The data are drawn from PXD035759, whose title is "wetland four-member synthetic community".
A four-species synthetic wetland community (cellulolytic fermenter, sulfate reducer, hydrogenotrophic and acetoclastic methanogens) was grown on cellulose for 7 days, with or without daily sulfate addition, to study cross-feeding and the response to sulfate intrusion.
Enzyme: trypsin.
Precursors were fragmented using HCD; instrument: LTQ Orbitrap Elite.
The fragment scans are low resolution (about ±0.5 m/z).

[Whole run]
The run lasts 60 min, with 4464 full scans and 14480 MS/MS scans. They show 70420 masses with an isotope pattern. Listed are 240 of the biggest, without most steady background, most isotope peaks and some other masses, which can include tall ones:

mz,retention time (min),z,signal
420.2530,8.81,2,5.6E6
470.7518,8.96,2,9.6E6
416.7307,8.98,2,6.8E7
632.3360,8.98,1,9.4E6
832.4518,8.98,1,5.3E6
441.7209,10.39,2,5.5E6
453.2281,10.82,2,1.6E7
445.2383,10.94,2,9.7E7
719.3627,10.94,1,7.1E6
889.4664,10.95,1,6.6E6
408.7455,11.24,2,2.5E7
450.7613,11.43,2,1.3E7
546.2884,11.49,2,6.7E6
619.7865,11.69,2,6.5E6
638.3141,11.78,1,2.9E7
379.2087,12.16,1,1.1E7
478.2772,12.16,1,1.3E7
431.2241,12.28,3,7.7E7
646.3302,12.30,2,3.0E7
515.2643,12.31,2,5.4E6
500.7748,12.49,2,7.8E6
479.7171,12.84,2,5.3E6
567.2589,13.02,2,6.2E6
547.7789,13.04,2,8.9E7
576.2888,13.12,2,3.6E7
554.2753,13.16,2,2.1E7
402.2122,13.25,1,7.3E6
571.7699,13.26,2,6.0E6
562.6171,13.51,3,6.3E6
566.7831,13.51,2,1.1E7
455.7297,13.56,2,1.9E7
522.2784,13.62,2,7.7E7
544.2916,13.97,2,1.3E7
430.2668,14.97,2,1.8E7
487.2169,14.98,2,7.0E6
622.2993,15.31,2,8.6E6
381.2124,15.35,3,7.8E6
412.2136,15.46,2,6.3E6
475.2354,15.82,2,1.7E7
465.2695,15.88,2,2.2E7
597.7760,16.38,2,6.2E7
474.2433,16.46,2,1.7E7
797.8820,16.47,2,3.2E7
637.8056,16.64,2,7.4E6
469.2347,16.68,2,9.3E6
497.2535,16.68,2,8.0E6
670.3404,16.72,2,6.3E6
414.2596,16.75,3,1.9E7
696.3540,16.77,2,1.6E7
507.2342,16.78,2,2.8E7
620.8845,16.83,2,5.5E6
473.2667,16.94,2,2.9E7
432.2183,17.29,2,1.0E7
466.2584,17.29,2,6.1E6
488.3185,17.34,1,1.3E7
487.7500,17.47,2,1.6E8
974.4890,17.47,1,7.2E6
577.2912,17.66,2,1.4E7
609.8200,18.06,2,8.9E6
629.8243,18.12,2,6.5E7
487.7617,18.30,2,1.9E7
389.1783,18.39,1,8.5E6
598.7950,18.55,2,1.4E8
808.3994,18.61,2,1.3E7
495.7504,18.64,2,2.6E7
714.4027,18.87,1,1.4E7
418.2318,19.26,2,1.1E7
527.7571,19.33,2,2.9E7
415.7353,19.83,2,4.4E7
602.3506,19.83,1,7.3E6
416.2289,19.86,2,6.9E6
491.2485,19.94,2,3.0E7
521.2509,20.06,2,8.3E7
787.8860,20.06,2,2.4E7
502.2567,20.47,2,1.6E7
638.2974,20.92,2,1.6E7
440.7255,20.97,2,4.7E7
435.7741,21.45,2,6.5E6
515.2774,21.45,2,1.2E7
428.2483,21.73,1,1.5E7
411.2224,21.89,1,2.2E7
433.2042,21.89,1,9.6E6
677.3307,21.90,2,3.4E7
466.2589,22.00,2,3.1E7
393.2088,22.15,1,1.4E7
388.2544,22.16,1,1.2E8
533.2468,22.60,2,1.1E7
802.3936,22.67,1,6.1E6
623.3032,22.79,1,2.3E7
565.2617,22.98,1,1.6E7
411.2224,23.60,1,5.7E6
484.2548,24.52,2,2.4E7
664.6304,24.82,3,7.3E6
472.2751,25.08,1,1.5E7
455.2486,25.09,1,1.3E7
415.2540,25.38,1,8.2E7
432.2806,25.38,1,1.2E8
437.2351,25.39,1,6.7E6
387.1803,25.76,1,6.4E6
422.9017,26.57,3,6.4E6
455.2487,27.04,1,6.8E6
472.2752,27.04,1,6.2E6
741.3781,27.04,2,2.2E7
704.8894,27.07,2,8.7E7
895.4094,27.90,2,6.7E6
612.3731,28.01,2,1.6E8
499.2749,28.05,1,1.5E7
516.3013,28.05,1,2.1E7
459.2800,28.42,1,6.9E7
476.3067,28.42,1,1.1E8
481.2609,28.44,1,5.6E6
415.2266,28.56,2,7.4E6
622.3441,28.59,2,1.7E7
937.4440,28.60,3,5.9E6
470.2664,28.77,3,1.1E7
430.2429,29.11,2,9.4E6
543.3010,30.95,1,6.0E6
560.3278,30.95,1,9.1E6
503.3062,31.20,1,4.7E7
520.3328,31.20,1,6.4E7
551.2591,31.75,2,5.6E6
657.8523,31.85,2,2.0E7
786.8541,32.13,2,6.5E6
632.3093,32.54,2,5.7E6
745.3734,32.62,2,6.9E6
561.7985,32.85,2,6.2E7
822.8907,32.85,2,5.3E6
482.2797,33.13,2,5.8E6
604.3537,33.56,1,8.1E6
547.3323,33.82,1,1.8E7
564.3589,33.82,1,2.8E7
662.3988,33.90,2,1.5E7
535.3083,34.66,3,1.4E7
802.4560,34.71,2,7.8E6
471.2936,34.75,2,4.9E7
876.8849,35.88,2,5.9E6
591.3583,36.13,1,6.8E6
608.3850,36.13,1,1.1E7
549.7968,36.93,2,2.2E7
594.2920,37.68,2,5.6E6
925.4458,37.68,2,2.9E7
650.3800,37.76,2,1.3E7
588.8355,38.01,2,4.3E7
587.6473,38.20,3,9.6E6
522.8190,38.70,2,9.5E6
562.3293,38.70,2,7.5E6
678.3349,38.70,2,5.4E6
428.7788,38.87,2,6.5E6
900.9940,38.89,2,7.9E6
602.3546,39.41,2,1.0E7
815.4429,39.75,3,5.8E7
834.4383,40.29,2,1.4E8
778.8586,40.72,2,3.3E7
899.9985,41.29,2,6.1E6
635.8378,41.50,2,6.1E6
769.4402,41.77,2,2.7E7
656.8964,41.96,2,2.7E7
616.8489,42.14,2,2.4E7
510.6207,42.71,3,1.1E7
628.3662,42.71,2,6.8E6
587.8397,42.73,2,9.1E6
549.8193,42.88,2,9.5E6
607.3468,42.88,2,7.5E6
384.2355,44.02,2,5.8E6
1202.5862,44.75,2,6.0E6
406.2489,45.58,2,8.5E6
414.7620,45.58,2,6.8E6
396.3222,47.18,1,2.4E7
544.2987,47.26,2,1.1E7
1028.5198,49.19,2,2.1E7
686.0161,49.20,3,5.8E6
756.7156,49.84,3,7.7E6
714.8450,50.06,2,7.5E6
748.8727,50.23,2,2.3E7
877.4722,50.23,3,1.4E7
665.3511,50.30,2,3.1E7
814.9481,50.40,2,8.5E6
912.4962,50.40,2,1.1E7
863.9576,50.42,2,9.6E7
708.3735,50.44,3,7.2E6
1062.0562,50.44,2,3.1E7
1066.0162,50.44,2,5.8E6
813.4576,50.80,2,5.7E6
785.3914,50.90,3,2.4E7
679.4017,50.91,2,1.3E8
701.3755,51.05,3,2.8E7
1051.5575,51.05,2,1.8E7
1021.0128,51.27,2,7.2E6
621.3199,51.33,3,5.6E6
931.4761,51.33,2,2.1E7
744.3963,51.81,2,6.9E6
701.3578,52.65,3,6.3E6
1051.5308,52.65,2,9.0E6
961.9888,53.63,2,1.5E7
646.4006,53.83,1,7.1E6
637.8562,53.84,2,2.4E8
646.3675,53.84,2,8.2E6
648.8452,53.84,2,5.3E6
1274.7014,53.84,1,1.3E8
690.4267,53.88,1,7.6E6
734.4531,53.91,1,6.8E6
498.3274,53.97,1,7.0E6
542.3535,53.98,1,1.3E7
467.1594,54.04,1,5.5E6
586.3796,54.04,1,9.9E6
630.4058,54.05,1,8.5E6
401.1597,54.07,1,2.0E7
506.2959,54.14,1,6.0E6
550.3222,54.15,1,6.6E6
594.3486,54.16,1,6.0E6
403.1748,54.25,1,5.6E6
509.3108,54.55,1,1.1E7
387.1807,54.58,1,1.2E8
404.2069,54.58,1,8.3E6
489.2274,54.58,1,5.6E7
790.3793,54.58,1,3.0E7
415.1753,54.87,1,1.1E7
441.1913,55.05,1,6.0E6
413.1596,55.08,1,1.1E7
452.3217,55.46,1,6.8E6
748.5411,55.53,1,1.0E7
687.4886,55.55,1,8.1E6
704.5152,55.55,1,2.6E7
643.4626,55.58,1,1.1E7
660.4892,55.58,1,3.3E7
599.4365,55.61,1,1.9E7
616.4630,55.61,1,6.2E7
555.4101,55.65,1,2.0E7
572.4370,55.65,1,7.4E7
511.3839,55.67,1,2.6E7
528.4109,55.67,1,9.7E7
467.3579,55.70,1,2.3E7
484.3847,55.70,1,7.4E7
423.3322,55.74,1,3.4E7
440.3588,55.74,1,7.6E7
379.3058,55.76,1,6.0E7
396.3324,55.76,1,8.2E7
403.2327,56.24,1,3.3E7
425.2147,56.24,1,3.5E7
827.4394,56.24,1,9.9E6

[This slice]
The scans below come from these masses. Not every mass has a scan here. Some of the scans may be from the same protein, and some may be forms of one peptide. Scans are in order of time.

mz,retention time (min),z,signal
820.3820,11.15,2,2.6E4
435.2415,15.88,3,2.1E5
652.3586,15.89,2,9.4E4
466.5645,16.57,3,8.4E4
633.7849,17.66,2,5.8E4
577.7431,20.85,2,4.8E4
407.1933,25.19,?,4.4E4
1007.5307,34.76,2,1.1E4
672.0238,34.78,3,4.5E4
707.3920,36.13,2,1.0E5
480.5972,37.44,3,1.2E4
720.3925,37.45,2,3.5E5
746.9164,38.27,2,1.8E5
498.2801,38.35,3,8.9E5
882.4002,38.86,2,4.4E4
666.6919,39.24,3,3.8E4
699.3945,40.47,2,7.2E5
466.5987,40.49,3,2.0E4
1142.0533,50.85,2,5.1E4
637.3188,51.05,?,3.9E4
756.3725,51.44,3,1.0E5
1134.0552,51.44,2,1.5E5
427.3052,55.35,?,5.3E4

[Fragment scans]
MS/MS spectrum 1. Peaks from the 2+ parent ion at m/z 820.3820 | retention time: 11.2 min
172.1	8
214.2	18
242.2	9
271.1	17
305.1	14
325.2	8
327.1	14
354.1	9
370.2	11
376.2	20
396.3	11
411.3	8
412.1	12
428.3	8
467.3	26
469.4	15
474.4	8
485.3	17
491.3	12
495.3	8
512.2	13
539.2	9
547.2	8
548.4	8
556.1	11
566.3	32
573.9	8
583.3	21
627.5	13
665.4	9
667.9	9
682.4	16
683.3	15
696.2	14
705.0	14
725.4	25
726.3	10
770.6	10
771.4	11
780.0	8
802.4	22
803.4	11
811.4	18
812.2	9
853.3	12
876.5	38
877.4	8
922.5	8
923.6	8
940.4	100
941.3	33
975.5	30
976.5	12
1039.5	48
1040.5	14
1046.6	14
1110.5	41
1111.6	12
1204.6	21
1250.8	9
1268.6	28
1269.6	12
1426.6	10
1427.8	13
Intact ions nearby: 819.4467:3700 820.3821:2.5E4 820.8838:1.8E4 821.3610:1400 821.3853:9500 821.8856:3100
Annotated peaks: 305.1 [y3] | 376.2 [y4] | 491.3 [y5] | 725.4 [y7] | 853.3 [y8] | 940.4 [y9] | 1039.5 [y10] | 1110.5 [y11] | 1268.6 [y13] | 1426.6 [y15] | 214.2 [b2] | 271.1 [b3] | 474.4 [y5-NH3] | 922.5 [y9-H2O] | 354.1 [b4-H2O] | 411.3 [b5-H2O] | 512.2 [b6-H2O] | 583.3 [b7-H2O] | 682.4 [b8-H2O] | 811.4 [prec-H2O++] | 726.3 [y7 isotope] | 941.3 [y9 isotope] | 1040.5 [y10 isotope] | 1111.6 [y11 isotope] | 1269.6 [y13 isotope]
Shortlist:
- VNGTGTAVSQSM[Oxidation]DAGTK (prob. 99%)
Source protein: Penicillin-binding protein transpeptidase (Ccel_0478, B8I6G8)

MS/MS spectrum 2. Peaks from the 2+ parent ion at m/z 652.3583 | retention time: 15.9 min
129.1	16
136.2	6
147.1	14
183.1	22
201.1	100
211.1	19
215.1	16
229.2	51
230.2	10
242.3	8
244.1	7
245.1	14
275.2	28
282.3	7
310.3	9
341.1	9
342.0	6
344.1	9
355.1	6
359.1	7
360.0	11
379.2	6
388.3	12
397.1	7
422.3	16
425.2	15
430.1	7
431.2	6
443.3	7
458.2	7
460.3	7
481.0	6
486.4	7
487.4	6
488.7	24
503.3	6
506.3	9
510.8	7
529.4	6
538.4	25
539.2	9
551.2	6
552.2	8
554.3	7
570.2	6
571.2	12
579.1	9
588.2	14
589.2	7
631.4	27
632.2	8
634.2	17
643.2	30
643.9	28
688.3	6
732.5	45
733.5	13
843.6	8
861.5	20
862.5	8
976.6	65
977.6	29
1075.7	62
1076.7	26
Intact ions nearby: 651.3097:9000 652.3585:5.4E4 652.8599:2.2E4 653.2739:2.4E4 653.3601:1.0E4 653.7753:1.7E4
Annotated peaks: 147.1 [y1] | 275.2 [y2] | 388.3 [y3] | 487.4 [y4] | 631.4 [y6] | 732.5 [y7] | 861.5 [y8] | 976.6 [y9] | 488.7 [y9++] | 1075.7 [y10] | 538.4 [y10++] | 229.2 [b2] | 443.3 [b4] | 129.1 [y1-H2O] | 843.6 [y8-H2O] | 529.4 [y10-H2O++] | 211.1 [b2-H2O] | 310.3 [b3-H2O] | 425.2 [b4-H2O] | 554.3 [b5-H2O] | 201.1 [a2] | 643.2 [prec-H2O++] | 632.2 [y6 isotope] | 733.5 [y7 isotope] | 862.5 [y8 isotope] | 977.6 [y9 isotope] | 1076.7 [y10 isotope]
Shortlist:
- EVVDETGSVIKK (prob. 99%)
Source protein: Penicillin-binding protein transpeptidase (Ccel_0478, B8I6G8)

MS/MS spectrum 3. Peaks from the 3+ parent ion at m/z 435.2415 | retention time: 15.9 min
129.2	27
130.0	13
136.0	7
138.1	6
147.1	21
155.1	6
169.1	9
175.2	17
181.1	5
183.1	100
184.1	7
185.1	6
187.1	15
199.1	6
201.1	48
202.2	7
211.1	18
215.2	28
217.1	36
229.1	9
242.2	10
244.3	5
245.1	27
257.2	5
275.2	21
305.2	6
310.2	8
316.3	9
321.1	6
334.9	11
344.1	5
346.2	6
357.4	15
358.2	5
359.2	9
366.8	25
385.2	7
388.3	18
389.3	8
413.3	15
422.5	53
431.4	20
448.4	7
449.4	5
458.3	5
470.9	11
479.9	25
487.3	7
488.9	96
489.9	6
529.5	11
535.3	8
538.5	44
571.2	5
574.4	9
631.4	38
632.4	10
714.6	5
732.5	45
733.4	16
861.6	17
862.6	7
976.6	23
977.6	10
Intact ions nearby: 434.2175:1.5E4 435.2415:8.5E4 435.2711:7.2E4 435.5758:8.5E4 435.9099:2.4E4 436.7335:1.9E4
Same neutral mass as scan 2, at another charge and at about the same time. Recurring here: that scan's y3, y4, y6, y7, y8, y9, y9++ and y10++.
Annotated peaks: 147.1 [y1] | 275.2 [y2] | 138.1 [y2++] | 388.3 [y3] | 487.3 [y4] | 244.3 [y4++] | 574.4 [y5] | 631.4 [y6] | 316.3 [y6++] | 732.5 [y7] | 366.8 [y7++] | 245.1 [y7+++] | 861.6 [y8] | 431.4 [y8++] | 976.6 [y9] | 488.9 [y9++] | 538.5 [y10++] | 359.2 [y10+++] | 229.1 [b2] | 257.2 [y2-H2O] | 714.6 [y7-H2O] | 422.5 [y8-H2O++] | 479.9 [y9-H2O++] | 529.5 [y10-H2O++] | 310.2 [b3-H2O] | 201.1 [a2] | 632.4 [y6 isotope] | 733.4 [y7 isotope] | 862.6 [y8 isotope] | 977.6 [y9 isotope]
Shortlist:
- EVVDETGSVIKK (prob. 99%)
Source protein: Penicillin-binding protein transpeptidase (Ccel_0478, B8I6G8)

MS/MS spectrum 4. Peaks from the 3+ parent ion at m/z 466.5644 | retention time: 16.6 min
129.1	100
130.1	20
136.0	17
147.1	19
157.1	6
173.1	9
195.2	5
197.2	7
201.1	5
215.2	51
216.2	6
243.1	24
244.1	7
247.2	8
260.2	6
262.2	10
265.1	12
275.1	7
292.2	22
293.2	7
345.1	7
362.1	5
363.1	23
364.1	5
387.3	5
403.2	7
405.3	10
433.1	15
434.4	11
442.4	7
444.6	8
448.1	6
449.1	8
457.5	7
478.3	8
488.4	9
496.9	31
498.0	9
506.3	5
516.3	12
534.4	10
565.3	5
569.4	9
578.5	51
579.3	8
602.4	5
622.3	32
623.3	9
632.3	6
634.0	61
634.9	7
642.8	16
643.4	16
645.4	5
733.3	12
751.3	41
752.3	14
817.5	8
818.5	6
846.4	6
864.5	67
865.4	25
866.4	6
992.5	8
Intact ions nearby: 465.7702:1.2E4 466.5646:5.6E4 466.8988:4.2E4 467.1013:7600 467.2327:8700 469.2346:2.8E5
Annotated peaks: 147.1 [y1] | 262.2 [y2] | 363.1 [y3] | 478.3 [y4] | 565.3 [y5] | 622.3 [y6] | 751.3 [y7] | 864.5 [y8] | 433.1 [y8++] | 992.5 [y9] | 496.9 [y9++] | 578.5 [y10++] | 642.8 [y11++] | 243.1 [b2] | 534.4 [b4] | 129.1 [y1-H2O] | 733.3 [y7-H2O] | 846.4 [y8-H2O] | 634.0 [y11-H2O++] | 516.3 [b4-H2O] | 215.2 [a2] | 506.3 [a4] | 136.0 [imm(Y)] | 364.1 [y3 isotope] | 623.3 [y6 isotope] | 752.3 [y7 isotope] | 865.4 [y8 isotope]
Shortlist:
- LEYKIEGSDTDK (prob. 99%)
Source protein: Penicillin-binding protein transpeptidase (Ccel_0478, B8I6G8)

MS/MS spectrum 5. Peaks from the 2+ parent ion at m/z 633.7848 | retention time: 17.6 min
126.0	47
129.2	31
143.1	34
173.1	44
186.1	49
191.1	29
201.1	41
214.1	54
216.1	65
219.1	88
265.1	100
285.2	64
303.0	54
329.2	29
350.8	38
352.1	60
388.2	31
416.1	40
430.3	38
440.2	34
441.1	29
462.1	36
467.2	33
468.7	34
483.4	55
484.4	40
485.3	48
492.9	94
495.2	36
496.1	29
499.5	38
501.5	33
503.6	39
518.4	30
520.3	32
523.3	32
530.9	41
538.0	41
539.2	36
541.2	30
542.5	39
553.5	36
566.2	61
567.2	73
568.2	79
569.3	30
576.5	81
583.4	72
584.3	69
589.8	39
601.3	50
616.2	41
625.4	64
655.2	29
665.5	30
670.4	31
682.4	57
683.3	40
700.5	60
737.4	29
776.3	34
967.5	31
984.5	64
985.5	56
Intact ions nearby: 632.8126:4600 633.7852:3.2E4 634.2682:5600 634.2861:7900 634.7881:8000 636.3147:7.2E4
Relative to scan 1, this peptide measures about 373.19 Da lighter. Shared peaks include scan 1's b2. Moved by the same mass: that scan's y7 to 352.1 (y3 here), y9 to 567.2 (y5 here), y11 to 737.4 (y7 here).
Annotated peaks: 265.1 [y2] | 352.1 [y3] | 567.2 [y5] | 737.4 [y7] | 214.1 [b2] | 601.3 [b7] | 186.1 [a2]
Shortlist:
- VNGTGTAVSQSMD (prob. 99%)
Source protein: Penicillin-binding protein transpeptidase (Ccel_0478, B8I6G8)

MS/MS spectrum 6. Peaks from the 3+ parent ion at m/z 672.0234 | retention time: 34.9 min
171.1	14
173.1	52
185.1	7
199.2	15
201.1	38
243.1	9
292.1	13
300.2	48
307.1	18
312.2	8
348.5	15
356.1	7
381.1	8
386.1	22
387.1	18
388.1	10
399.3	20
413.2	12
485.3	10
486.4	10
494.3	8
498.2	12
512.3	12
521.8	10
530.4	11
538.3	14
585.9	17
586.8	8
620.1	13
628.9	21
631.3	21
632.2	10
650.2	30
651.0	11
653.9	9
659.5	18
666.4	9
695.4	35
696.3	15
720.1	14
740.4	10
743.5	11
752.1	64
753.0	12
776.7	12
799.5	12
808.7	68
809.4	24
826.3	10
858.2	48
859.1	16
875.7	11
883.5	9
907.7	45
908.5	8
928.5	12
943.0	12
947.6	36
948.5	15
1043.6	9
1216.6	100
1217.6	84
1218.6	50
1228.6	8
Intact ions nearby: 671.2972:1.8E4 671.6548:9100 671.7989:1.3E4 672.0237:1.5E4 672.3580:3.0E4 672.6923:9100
Annotated peaks: 947.6 [y8] | 538.3 [y9++] | 620.1 [y10++] | 752.1 [y12++] | 808.7 [y13++] | 858.2 [y14++] | 907.7 [y15++] | 201.1 [b2] | 300.2 [b3] | 399.3 [b4] | 512.3 [b5] | 799.5 [y13-H2O++] | 381.1 [b4-H2O] | 494.3 [b5-H2O] | 173.1 [a2] | 666.4 [prec-H2O+++] | 948.5 [y8 isotope]
Shortlist:
- SIVVLYTYKPQEEAM[Oxidation]VK (prob. 90%)
Source protein: Penicillin-binding protein transpeptidase (Ccel_0478, B8I6G8)

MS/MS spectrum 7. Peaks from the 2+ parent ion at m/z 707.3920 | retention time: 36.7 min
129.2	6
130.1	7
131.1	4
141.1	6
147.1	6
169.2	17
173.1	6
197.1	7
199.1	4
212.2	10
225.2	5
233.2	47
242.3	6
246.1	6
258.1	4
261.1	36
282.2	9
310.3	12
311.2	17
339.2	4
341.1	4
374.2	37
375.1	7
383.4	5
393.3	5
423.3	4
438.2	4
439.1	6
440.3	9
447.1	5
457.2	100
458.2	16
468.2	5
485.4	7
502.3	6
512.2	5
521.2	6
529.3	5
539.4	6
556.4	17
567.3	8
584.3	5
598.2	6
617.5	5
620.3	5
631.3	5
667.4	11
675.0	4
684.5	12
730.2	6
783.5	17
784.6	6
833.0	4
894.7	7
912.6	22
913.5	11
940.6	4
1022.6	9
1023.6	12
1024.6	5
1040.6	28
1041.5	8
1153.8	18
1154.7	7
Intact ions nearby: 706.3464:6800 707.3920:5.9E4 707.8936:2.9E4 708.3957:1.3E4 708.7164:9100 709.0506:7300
Annotated peaks: 147.1 [y1] | 246.1 [y2] | 457.2 [y4] | 556.4 [y5] | 684.5 [y6] | 783.5 [y7] | 912.6 [y8] | 1040.6 [y9] | 1153.8 [y10] | 261.1 [b2] | 374.2 [b3] | 502.3 [b4] | 631.3 [b5] | 129.2 [y1-H2O] | 130.1 [y1-NH3] | 440.3 [y4-NH3] | 539.4 [y5-NH3] | 667.4 [y6-NH3] | 1022.6 [y9-H2O] | 1023.6 [y9-NH3] | 485.4 [b4-NH3] | 940.6 [b8-NH3] | 233.2 [a2] | 375.1 [b3 isotope] | 458.2 [y4 isotope] | 784.6 [y7 isotope] | 913.5 [y8 isotope] | 1024.6 [y9-NH3 isotope] | 1041.5 [y9 isotope] | 1154.7 [y10 isotope]
Shortlist:
- M[Oxidation]LLQEVQVPNVK (prob. 99%)
Source protein: Penicillin-binding protein transpeptidase (Ccel_0478, B8I6G8)

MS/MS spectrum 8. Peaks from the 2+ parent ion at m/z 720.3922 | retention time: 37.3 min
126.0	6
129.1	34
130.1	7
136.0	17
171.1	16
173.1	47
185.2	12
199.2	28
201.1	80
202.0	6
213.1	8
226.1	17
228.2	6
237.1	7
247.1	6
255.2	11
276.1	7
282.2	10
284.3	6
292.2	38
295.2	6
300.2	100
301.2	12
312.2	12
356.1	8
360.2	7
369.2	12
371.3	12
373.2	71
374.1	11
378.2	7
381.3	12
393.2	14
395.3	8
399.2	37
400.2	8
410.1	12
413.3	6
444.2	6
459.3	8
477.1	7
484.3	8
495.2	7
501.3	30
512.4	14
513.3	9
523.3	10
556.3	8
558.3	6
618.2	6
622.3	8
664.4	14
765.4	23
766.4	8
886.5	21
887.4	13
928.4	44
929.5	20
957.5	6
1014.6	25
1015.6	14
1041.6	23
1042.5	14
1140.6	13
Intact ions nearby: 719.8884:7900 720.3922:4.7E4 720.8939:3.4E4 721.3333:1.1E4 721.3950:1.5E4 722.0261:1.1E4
Compared with scan 6, this peptide measures about 574.28 Da lighter. Recurring here: scan 6's b2, b3, b4 and b5. Moved by the same mass: scan 6's y8 to 373.2 (y3 here).
Annotated peaks: 276.1 [y2] | 373.2 [y3] | 501.3 [y4] | 664.4 [y5] | 765.4 [y6] | 928.4 [y7] | 1041.6 [y8] | 1140.6 [y9] | 201.1 [b2] | 300.2 [b3] | 399.2 [b4] | 512.4 [b5] | 356.1 [y3-NH3] | 282.2 [b3-H2O] | 381.3 [b4-H2O] | 173.1 [a2] | 371.3 [a4] | 136.0 [imm(Y)] | 374.1 [y3 isotope] | 400.2 [b4 isotope] | 766.4 [y6 isotope] | 929.5 [y7 isotope] | 1042.5 [y8 isotope]
Shortlist:
- SIVVLYTYKPQE (prob. 99%)
Source protein: Penicillin-binding protein transpeptidase (Ccel_0478, B8I6G8)

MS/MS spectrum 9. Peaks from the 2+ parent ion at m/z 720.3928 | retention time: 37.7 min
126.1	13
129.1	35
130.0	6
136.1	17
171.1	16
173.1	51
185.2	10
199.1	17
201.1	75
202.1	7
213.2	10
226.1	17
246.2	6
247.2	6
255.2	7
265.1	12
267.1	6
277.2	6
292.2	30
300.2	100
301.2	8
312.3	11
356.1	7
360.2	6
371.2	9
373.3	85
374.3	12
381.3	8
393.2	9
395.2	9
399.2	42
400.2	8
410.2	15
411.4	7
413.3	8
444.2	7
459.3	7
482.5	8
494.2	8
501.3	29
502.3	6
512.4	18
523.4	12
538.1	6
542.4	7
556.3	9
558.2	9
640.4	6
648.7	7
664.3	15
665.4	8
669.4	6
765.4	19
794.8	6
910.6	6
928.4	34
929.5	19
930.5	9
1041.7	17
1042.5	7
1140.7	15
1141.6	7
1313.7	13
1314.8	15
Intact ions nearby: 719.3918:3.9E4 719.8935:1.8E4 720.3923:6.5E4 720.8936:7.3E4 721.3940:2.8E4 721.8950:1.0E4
Same precursor as scan 8 and at about the same time. The peaks in common include that scan's b5, y3, y4, y5, y6, y7, y8 and y9.
Annotated peaks: 373.3 [y3] | 501.3 [y4] | 664.3 [y5] | 765.4 [y6] | 928.4 [y7] | 1041.7 [y8] | 1140.7 [y9] | 201.1 [b2] | 300.2 [b3] | 399.2 [b4] | 512.4 [b5] | 356.1 [y3-NH3] | 910.6 [y7-H2O] | 381.3 [b4-H2O] | 494.2 [b5-H2O] | 173.1 [a2] | 371.2 [a4] | 136.1 [imm(Y)] | 374.3 [y3 isotope] | 400.2 [b4 isotope] | 502.3 [y4 isotope] | 665.4 [y5 isotope] | 929.5 [y7 isotope] | 1042.5 [y8 isotope] | 1141.6 [y9 isotope]
Shortlist:
- SIVVLYTYKPQE (prob. 99%)
Source protein: Penicillin-binding protein transpeptidase (Ccel_0478, B8I6G8)

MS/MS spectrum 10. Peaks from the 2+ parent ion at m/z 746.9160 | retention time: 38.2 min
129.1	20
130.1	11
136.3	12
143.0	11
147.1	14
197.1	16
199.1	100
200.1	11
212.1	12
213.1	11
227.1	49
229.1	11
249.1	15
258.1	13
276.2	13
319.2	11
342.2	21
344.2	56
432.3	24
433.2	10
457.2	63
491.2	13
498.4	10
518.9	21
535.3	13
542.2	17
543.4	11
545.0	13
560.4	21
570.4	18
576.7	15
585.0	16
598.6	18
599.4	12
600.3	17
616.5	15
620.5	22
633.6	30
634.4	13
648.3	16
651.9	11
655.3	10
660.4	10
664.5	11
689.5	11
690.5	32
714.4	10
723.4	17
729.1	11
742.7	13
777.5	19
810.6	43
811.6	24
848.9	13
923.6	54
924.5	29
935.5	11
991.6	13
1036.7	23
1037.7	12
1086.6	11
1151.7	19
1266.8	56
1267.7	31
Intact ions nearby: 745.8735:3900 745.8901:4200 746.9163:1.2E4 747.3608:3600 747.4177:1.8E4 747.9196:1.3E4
Annotated peaks: 147.1 [y1] | 276.2 [y2] | 432.3 [y4] | 560.4 [y5] | 723.4 [y6] | 810.6 [y7] | 923.6 [y8] | 1036.7 [y9] | 518.9 [y9++] | 1151.7 [y10] | 1266.8 [y11] | 690.5 [y12++] | 227.1 [b2] | 342.2 [b3] | 457.2 [b4] | 570.4 [b5] | 129.1 [y1-H2O] | 199.1 [a2] | 811.6 [y7 isotope] | 924.5 [y8 isotope] | 1037.7 [y9 isotope] | 1267.7 [y11 isotope]
Shortlist:
- LIDDILSYKGVEK (prob. 99%)
Source protein: Penicillin-binding protein transpeptidase (Ccel_0478, B8I6G8)

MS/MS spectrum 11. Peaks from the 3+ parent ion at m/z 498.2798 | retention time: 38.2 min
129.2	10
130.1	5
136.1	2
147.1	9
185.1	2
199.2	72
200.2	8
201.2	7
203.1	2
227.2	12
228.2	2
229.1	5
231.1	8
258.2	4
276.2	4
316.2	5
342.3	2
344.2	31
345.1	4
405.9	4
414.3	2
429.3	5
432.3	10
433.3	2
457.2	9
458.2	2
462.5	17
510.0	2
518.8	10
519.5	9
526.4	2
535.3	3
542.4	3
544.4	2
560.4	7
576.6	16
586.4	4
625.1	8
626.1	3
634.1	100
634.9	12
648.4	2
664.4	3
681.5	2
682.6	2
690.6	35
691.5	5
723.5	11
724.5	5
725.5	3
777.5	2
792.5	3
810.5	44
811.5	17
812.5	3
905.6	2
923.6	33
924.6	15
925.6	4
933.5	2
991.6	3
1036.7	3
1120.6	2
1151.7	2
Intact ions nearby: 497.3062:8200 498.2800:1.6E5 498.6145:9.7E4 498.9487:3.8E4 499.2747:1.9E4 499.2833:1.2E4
The same neutral mass as scan 10, at another charge and at about the same time. Shared peaks include scan 10's y5, y6, y7, y8, y9, y9++, y10 and y12++.
Annotated peaks: 147.1 [y1] | 276.2 [y2] | 432.3 [y4] | 560.4 [y5] | 723.5 [y6] | 810.5 [y7] | 405.9 [y7++] | 923.6 [y8] | 462.5 [y8++] | 1036.7 [y9] | 518.8 [y9++] | 1151.7 [y10] | 576.6 [y10++] | 634.1 [y11++] | 690.6 [y12++] | 227.2 [b2] | 342.3 [b3] | 457.2 [b4] | 933.5 [b8] | 129.2 [y1-H2O] | 258.2 [y2-H2O] | 414.3 [y4-H2O] | 792.5 [y7-H2O] | 199.2 [a2] | 429.3 [a4] | 136.1 [imm(Y)] | 433.3 [y4 isotope] | 458.2 [b4 isotope] | 724.5 [y6 isotope] | 811.5 [y7 isotope] | 924.6 [y8 isotope]
Shortlist:
- LIDDILSYKGVEK (prob. 99%)
Source protein: Penicillin-binding protein transpeptidase (Ccel_0478, B8I6G8)

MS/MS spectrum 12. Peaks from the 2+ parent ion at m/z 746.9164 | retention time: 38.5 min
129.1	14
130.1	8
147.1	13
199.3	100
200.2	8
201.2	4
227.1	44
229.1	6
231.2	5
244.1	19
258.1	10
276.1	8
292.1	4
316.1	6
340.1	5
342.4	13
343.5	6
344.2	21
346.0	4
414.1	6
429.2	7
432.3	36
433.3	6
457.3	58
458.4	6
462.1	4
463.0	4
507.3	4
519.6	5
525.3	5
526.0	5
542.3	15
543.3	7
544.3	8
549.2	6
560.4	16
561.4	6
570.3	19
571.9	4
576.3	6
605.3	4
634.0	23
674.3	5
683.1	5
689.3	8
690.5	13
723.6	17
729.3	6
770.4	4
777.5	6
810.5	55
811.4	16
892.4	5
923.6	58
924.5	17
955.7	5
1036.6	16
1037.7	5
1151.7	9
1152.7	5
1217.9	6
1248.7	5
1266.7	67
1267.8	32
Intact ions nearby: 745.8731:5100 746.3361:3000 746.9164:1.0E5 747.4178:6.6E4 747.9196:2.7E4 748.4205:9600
The same neutral mass as scan 11, at another charge and at about the same time. Shared peaks include that scan's y6, y7, y8, y9, y10, y10++, y11++ and y12++.
Annotated peaks: 147.1 [y1] | 276.1 [y2] | 432.3 [y4] | 560.4 [y5] | 723.6 [y6] | 810.5 [y7] | 923.6 [y8] | 1036.6 [y9] | 1151.7 [y10] | 576.3 [y10++] | 1266.7 [y11] | 634.0 [y11++] | 690.5 [y12++] | 227.1 [b2] | 342.4 [b3] | 457.3 [b4] | 570.3 [b5] | 770.4 [b7] | 129.1 [y1-H2O] | 258.1 [y2-H2O] | 1248.7 [y11-H2O] | 199.3 [a2] | 429.2 [a4] | 542.3 [a5 or y5-H2O] | 433.3 [y4 isotope] | 458.4 [b4 isotope] | 561.4 [y5 isotope] | 811.4 [y7 isotope] | 924.5 [y8 isotope] | 1037.7 [y9 isotope] | 1152.7 [y10 isotope] | 1267.8 [y11 isotope]
Shortlist:
- LIDDILSYKGVEK (prob. 99%)
Source protein: Penicillin-binding protein transpeptidase (Ccel_0478, B8I6G8)

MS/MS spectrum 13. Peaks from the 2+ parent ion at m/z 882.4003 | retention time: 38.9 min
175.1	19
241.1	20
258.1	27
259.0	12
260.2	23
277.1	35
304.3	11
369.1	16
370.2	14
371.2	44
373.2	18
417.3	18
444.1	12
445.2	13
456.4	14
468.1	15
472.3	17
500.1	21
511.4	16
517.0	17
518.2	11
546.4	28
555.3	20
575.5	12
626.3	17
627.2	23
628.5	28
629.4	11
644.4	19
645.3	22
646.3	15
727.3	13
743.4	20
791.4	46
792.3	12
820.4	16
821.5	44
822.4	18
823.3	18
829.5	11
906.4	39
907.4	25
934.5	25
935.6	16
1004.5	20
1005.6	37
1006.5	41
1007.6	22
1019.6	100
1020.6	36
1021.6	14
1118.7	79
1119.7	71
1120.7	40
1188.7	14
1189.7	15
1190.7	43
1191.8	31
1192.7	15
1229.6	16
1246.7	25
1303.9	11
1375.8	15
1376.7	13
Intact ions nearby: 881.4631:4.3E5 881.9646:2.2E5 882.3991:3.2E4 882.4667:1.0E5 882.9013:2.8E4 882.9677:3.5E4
Annotated peaks: 175.1 [y1] | 304.3 [y2] | 417.3 [y3] | 546.4 [y4] | 791.4 [y6] | 906.4 [y7] | 1019.6 [y8] | 1118.7 [y9] | 1246.7 [y10] | 1375.8 [y11] | 518.2 [b4] | 646.3 [b5] | 371.2 [b3-H2O] | 727.3 [b6-H2O] | 792.3 [y6 isotope] | 907.4 [y7 isotope] | 1020.6 [y8 isotope] | 1376.7 [y11 isotope]
Shortlist:
- EMQEQVLDNMELER (prob. 98%)
Source protein: Elongation factor 4 (lepA, B8I3E6)

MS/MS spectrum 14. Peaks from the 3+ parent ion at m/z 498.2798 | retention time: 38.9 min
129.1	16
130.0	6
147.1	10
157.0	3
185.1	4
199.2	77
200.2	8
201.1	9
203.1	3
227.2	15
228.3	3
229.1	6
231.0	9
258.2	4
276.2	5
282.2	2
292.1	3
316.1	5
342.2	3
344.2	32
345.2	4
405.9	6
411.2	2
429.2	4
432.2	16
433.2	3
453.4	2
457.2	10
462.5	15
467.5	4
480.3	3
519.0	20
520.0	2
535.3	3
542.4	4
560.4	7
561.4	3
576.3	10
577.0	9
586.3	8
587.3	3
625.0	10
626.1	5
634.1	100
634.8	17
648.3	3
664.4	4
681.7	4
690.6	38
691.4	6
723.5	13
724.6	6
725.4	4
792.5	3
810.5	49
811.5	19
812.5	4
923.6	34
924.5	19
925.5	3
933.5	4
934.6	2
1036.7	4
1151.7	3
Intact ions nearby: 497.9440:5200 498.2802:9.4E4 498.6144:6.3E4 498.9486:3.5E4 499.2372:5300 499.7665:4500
Same precursor as scan 11. Recurring here: that scan's y8, y8++, y9, y9++, y10, y10++, y11++ and y12++.
Annotated peaks: 147.1 [y1] | 276.2 [y2] | 432.2 [y4] | 560.4 [y5] | 723.5 [y6] | 810.5 [y7] | 405.9 [y7++] | 923.6 [y8] | 462.5 [y8++] | 1036.7 [y9] | 519.0 [y9++] | 1151.7 [y10] | 576.3 [y10++] | 634.1 [y11++] | 690.6 [y12++] | 227.2 [b2] | 342.2 [b3] | 457.2 [b4] | 933.5 [b8] | 129.1 [y1-H2O] | 258.2 [y2-H2O] | 792.5 [y7-H2O] | 625.0 [y11-H2O++] | 199.2 [a2] | 429.2 [a4] | 433.2 [y4 isotope] | 561.4 [y5 isotope] | 724.6 [y6 isotope] | 811.5 [y7 isotope] | 924.5 [y8 isotope] | 934.6 [b8 isotope]
Shortlist:
- LIDDILSYKGVEK (prob. 99%)
Source protein: Penicillin-binding protein transpeptidase (Ccel_0478, B8I6G8)

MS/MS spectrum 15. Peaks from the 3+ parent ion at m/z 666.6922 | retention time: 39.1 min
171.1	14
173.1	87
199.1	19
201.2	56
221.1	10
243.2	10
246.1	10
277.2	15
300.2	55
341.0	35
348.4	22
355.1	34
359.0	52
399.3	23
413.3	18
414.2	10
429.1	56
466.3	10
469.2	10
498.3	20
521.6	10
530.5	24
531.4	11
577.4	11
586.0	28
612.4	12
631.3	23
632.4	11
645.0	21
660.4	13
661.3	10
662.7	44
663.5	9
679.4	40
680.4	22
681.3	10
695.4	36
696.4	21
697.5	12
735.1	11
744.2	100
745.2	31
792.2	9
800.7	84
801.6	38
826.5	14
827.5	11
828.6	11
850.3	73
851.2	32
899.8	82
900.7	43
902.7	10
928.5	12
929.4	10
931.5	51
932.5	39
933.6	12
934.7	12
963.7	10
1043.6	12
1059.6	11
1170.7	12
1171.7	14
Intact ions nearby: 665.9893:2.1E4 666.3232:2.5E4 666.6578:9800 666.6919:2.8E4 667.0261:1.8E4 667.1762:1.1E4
Compared with scan 6, the neutral mass is about 15.99 Da lighter. Shared peaks include scan 6's b2, b3 and b4. Moved by the same mass, divided by the ion's charge: scan 6's y8 to 931.5, y9++ to 530.5, y12++ to 744.2, y13++ to 800.7, y14++ to 850.3.
Annotated peaks: 246.1 [y2] | 577.4 [y5] | 931.5 [y8] | 466.3 [y8++] | 1059.6 [y9] | 530.5 [y9++] | 662.7 [y11++] | 744.2 [y12++] | 800.7 [y13++] | 850.3 [y14++] | 899.8 [y15++] | 201.2 [b2] | 300.2 [b3] | 399.3 [b4] | 173.1 [a2] | 932.5 [y8 isotope]
Shortlist:
- SIVVLYTYKPQEEAMVK (prob. 99%)
Source protein: Penicillin-binding protein transpeptidase (Ccel_0478, B8I6G8)

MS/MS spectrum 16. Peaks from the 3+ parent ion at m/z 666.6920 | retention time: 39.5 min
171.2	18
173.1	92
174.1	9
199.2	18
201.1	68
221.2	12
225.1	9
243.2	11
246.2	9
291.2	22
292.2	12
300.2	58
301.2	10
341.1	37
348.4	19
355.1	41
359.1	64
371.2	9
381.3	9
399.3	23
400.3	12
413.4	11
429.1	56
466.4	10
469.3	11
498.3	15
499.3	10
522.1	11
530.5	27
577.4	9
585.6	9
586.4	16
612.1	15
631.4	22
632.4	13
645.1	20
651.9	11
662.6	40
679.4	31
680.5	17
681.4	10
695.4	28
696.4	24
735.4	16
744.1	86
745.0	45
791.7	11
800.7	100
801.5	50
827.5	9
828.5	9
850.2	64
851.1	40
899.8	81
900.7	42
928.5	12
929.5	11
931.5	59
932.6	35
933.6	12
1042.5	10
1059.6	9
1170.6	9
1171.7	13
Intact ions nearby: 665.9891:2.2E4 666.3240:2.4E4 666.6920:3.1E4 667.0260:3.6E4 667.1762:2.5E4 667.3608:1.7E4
Same precursor as scan 15 and at about the same time. The peaks in common include that scan's y8++, y9, y9++, y11++, y12++, y13++, y14++ and y15++.
Annotated peaks: 246.2 [y2] | 577.4 [y5] | 931.5 [y8] | 466.4 [y8++] | 1059.6 [y9] | 530.5 [y9++] | 612.1 [y10++] | 662.6 [y11++] | 744.1 [y12++] | 800.7 [y13++] | 850.2 [y14++] | 899.8 [y15++] | 201.1 [b2] | 300.2 [b3] | 399.3 [b4] | 381.3 [b4-H2O] | 173.1 [a2] | 371.2 [a4] | 932.6 [y8 isotope]
Shortlist:
- SIVVLYTYKPQEEAMVK (prob. 99%)
Source protein: Penicillin-binding protein transpeptidase (Ccel_0478, B8I6G8)

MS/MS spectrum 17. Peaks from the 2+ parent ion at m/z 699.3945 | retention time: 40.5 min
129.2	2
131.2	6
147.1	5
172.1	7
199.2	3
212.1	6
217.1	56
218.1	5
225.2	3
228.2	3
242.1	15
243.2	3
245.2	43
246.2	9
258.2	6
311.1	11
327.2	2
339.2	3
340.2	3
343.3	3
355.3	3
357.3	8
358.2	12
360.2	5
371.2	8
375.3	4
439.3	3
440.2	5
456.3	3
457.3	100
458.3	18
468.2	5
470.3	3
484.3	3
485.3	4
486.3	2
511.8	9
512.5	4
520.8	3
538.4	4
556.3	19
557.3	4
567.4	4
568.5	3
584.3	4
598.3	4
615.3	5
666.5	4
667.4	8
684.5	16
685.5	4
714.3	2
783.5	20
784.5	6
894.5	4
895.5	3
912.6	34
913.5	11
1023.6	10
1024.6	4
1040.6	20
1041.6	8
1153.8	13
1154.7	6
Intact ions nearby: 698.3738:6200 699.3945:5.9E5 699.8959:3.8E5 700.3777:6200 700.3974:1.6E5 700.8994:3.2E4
Compared with scan 7, this peptide measures about 16.00 Da lighter. Recurring here: that scan's y1, y4, y5, y6, y7, y8, y9 and y10. Moved by the same mass: scan 7's b2 to 245.2, b3 to 358.2, b4 to 486.3, b5 to 615.3.
Annotated peaks: 147.1 [y1] | 360.2 [y3] | 457.3 [y4] | 556.3 [y5] | 684.5 [y6] | 783.5 [y7] | 912.6 [y8] | 1040.6 [y9] | 520.8 [y9++] | 1153.8 [y10] | 245.2 [b2] | 358.2 [b3] | 486.3 [b4] | 615.3 [b5] | 714.3 [b6] | 129.2 [y1-H2O] | 439.3 [y4-H2O] | 440.2 [y4-NH3] | 538.4 [y5-H2O] | 666.5 [y6-H2O] | 667.4 [y6-NH3] | 894.5 [y8-H2O] | 1023.6 [y9-NH3] | 511.8 [y9-H2O++] | 468.2 [b4-H2O] | 598.3 [b5-NH3] | 217.1 [a2] | 557.3 [y5 isotope] | 685.5 [y6 isotope] | 784.5 [y7 isotope] | 913.5 [y8 isotope] | 1024.6 [y9-NH3 isotope] | 1041.6 [y9 isotope] | 1154.7 [y10 isotope]
Shortlist:
- MLLQEVQVPNVK (prob. 99%)
Source protein: Penicillin-binding protein transpeptidase (Ccel_0478, B8I6G8)

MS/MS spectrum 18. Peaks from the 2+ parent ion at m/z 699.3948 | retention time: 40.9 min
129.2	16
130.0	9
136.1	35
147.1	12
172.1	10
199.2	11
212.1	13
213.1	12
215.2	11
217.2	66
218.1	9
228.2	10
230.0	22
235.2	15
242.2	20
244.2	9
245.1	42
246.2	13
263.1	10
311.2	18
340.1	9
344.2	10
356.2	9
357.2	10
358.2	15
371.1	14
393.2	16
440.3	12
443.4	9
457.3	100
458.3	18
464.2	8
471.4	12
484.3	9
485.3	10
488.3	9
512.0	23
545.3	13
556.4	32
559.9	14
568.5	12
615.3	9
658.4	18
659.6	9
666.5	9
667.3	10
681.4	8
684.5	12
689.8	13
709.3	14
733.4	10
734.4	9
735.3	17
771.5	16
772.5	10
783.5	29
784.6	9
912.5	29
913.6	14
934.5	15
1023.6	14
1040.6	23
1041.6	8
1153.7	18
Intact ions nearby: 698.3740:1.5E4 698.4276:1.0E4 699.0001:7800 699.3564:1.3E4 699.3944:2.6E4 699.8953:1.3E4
The same precursor as scan 17 and at about the same time. Recurring here: that scan's y1, y4, y5, y6, y7, y8, y9 and y10.
Annotated peaks: 147.1 [y1] | 246.2 [y2] | 457.3 [y4] | 556.4 [y5] | 684.5 [y6] | 783.5 [y7] | 912.5 [y8] | 1040.6 [y9] | 1153.7 [y10] | 245.1 [b2] | 358.2 [b3] | 615.3 [b5] | 129.2 [y1-H2O] | 228.2 [y2-H2O] | 440.3 [y4-NH3] | 667.3 [y6-NH3] | 1023.6 [y9-NH3] | 340.1 [b3-H2O] | 217.2 [a2] | 784.6 [y7 isotope] | 913.6 [y8 isotope] | 1041.6 [y9 isotope]
Shortlist:
- MLLQEVQVPNVK (prob. 99%)
Source protein: Penicillin-binding protein transpeptidase (Ccel_0478, B8I6G8)

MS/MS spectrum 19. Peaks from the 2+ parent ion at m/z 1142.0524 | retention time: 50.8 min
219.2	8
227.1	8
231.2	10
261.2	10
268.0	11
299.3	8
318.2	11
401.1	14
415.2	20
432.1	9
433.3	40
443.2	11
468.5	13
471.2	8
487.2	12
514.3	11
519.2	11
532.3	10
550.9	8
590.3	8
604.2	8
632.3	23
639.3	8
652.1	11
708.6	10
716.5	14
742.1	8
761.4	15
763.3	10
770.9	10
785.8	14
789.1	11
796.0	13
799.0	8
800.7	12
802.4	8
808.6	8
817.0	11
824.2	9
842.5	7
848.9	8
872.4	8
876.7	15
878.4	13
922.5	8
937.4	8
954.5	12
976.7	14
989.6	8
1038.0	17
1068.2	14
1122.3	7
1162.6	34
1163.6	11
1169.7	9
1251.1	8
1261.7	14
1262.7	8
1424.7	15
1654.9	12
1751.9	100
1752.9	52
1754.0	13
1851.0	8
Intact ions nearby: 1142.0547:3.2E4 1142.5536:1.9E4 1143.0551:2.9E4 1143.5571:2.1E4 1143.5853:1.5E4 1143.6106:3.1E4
Annotated peaks: 432.1 [y3] | 519.2 [y4] | 632.3 [y5] | 878.4 [y7] | 1162.6 [y10] | 1261.7 [y11] | 1424.7 [y12] | 1654.9 [y14] | 1751.9 [y15] | 876.7 [y15++] | 1851.0 [y16] | 433.3 [b4] | 532.3 [b5] | 268.0 [b3-H2O] | 514.3 [b5-H2O] | 842.5 [b8-NH3] | 415.2 [b4-H2O or y3-NH3] | 1163.6 [y10 isotope] | 1262.7 [y11 isotope] | 1752.9 [y15 isotope]
Shortlist:
- ATIM[Oxidation]VPTEYVGNIMDLSQER (prob. 99%)
Source protein: Elongation factor 4 (lepA, B8I3E6)

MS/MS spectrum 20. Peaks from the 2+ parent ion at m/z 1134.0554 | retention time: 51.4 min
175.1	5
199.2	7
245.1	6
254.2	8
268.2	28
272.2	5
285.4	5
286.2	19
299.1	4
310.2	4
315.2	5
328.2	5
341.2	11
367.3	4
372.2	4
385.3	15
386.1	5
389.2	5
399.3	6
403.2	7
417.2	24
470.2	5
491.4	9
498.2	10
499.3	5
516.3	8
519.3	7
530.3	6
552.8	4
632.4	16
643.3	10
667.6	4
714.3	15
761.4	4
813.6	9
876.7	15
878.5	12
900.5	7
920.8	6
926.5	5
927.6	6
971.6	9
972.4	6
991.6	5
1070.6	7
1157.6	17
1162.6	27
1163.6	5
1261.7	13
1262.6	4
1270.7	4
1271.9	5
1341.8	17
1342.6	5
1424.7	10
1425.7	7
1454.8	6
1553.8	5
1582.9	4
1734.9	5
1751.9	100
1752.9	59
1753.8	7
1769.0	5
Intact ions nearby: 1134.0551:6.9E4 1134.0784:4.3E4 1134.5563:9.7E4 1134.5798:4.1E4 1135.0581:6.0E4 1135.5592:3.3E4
Relative to scan 19, this peptide measures about 15.99 Da lighter. The peaks in common include that scan's y4, y5, y7, y11, y12, y15 and y15++. Moved by the same mass: scan 19's b4 to 417.2, b5 to 516.3.
Annotated peaks: 175.1 [y1] | 519.3 [y4] | 632.4 [y5] | 878.5 [y7] | 991.6 [y8] | 1261.7 [y11] | 1424.7 [y12] | 1553.8 [y13] | 1751.9 [y15] | 876.7 [y15++] | 286.2 [b3] | 417.2 [b4] | 516.3 [b5] | 714.3 [b7] | 1734.9 [y15-NH3] | 268.2 [b3-H2O] | 399.3 [b4-H2O] | 498.2 [b5-H2O] | 389.2 [a4] | 1162.6 [y10 or b11] | 1262.6 [y11 isotope] | 1425.7 [y12 isotope] | 1752.9 [y15 isotope]
Shortlist:
- ATIMVPTEYVGNIMDLSQER (prob. 99%)
Source protein: Elongation factor 4 (lepA, B8I3E6)

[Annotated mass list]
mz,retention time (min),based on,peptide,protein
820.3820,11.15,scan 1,VNGTGTAVSQSM[Oxidation]DAGTK,Penicillin-binding protein transpeptidase (B8I6G8)
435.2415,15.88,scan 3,EVVDETGSVIKK,Penicillin-binding protein transpeptidase (B8I6G8)
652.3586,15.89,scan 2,EVVDETGSVIKK,Penicillin-binding protein transpeptidase (B8I6G8)
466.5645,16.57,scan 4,LEYKIEGSDTDK,Penicillin-binding protein transpeptidase (B8I6G8)
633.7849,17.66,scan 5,VNGTGTAVSQSMD,Penicillin-binding protein transpeptidase (B8I6G8)
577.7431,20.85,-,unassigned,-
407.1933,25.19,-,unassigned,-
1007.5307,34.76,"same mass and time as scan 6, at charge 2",SIVVLYTYKPQEEAM[Oxidation]VK,Penicillin-binding protein transpeptidase (B8I6G8)
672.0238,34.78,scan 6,SIVVLYTYKPQEEAM[Oxidation]VK,Penicillin-binding protein transpeptidase (B8I6G8)
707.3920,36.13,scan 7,M[Oxidation]LLQEVQVPNVK,Penicillin-binding protein transpeptidase (B8I6G8)
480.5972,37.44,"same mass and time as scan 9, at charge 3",SIVVLYTYKPQE,Penicillin-binding protein transpeptidase (B8I6G8)
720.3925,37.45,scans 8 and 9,SIVVLYTYKPQE,Penicillin-binding protein transpeptidase (B8I6G8)
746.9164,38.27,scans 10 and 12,LIDDILSYKGVEK,Penicillin-binding protein transpeptidase (B8I6G8)
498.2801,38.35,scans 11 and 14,LIDDILSYKGVEK,Penicillin-binding protein transpeptidase (B8I6G8)
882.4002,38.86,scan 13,EMQEQVLDNMELER,lepA
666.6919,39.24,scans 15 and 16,SIVVLYTYKPQEEAMVK,Penicillin-binding protein transpeptidase (B8I6G8)
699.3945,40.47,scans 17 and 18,MLLQEVQVPNVK,Penicillin-binding protein transpeptidase (B8I6G8)
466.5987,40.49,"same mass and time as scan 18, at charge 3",MLLQEVQVPNVK,Penicillin-binding protein transpeptidase (B8I6G8)
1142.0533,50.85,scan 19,ATIM[Oxidation]VPTEYVGNIMDLSQER,lepA
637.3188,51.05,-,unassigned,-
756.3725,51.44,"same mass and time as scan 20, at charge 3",ATIMVPTEYVGNIMDLSQER,lepA
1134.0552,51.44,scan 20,ATIMVPTEYVGNIMDLSQER,lepA
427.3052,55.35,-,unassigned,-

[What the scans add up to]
- Scans 1, 2, 3, 4, 5, 6, 7, 8, 9, 10, 11, 12, 14, 15, 16, 17 and 18: 8 peptides of Penicillin-binding protein transpeptidase (Ccel_0478, B8I6G8). These scans cover residues 461-472, 582-594, 603-614, 630-641, 660-676 and 701-717 of its 734 residues.
- Scans 13, 19 and 20: 2 peptides of Elongation factor 4 (lepA, B8I3E6). These scans cover residues 40-53 and 412-431 of its 602 residues.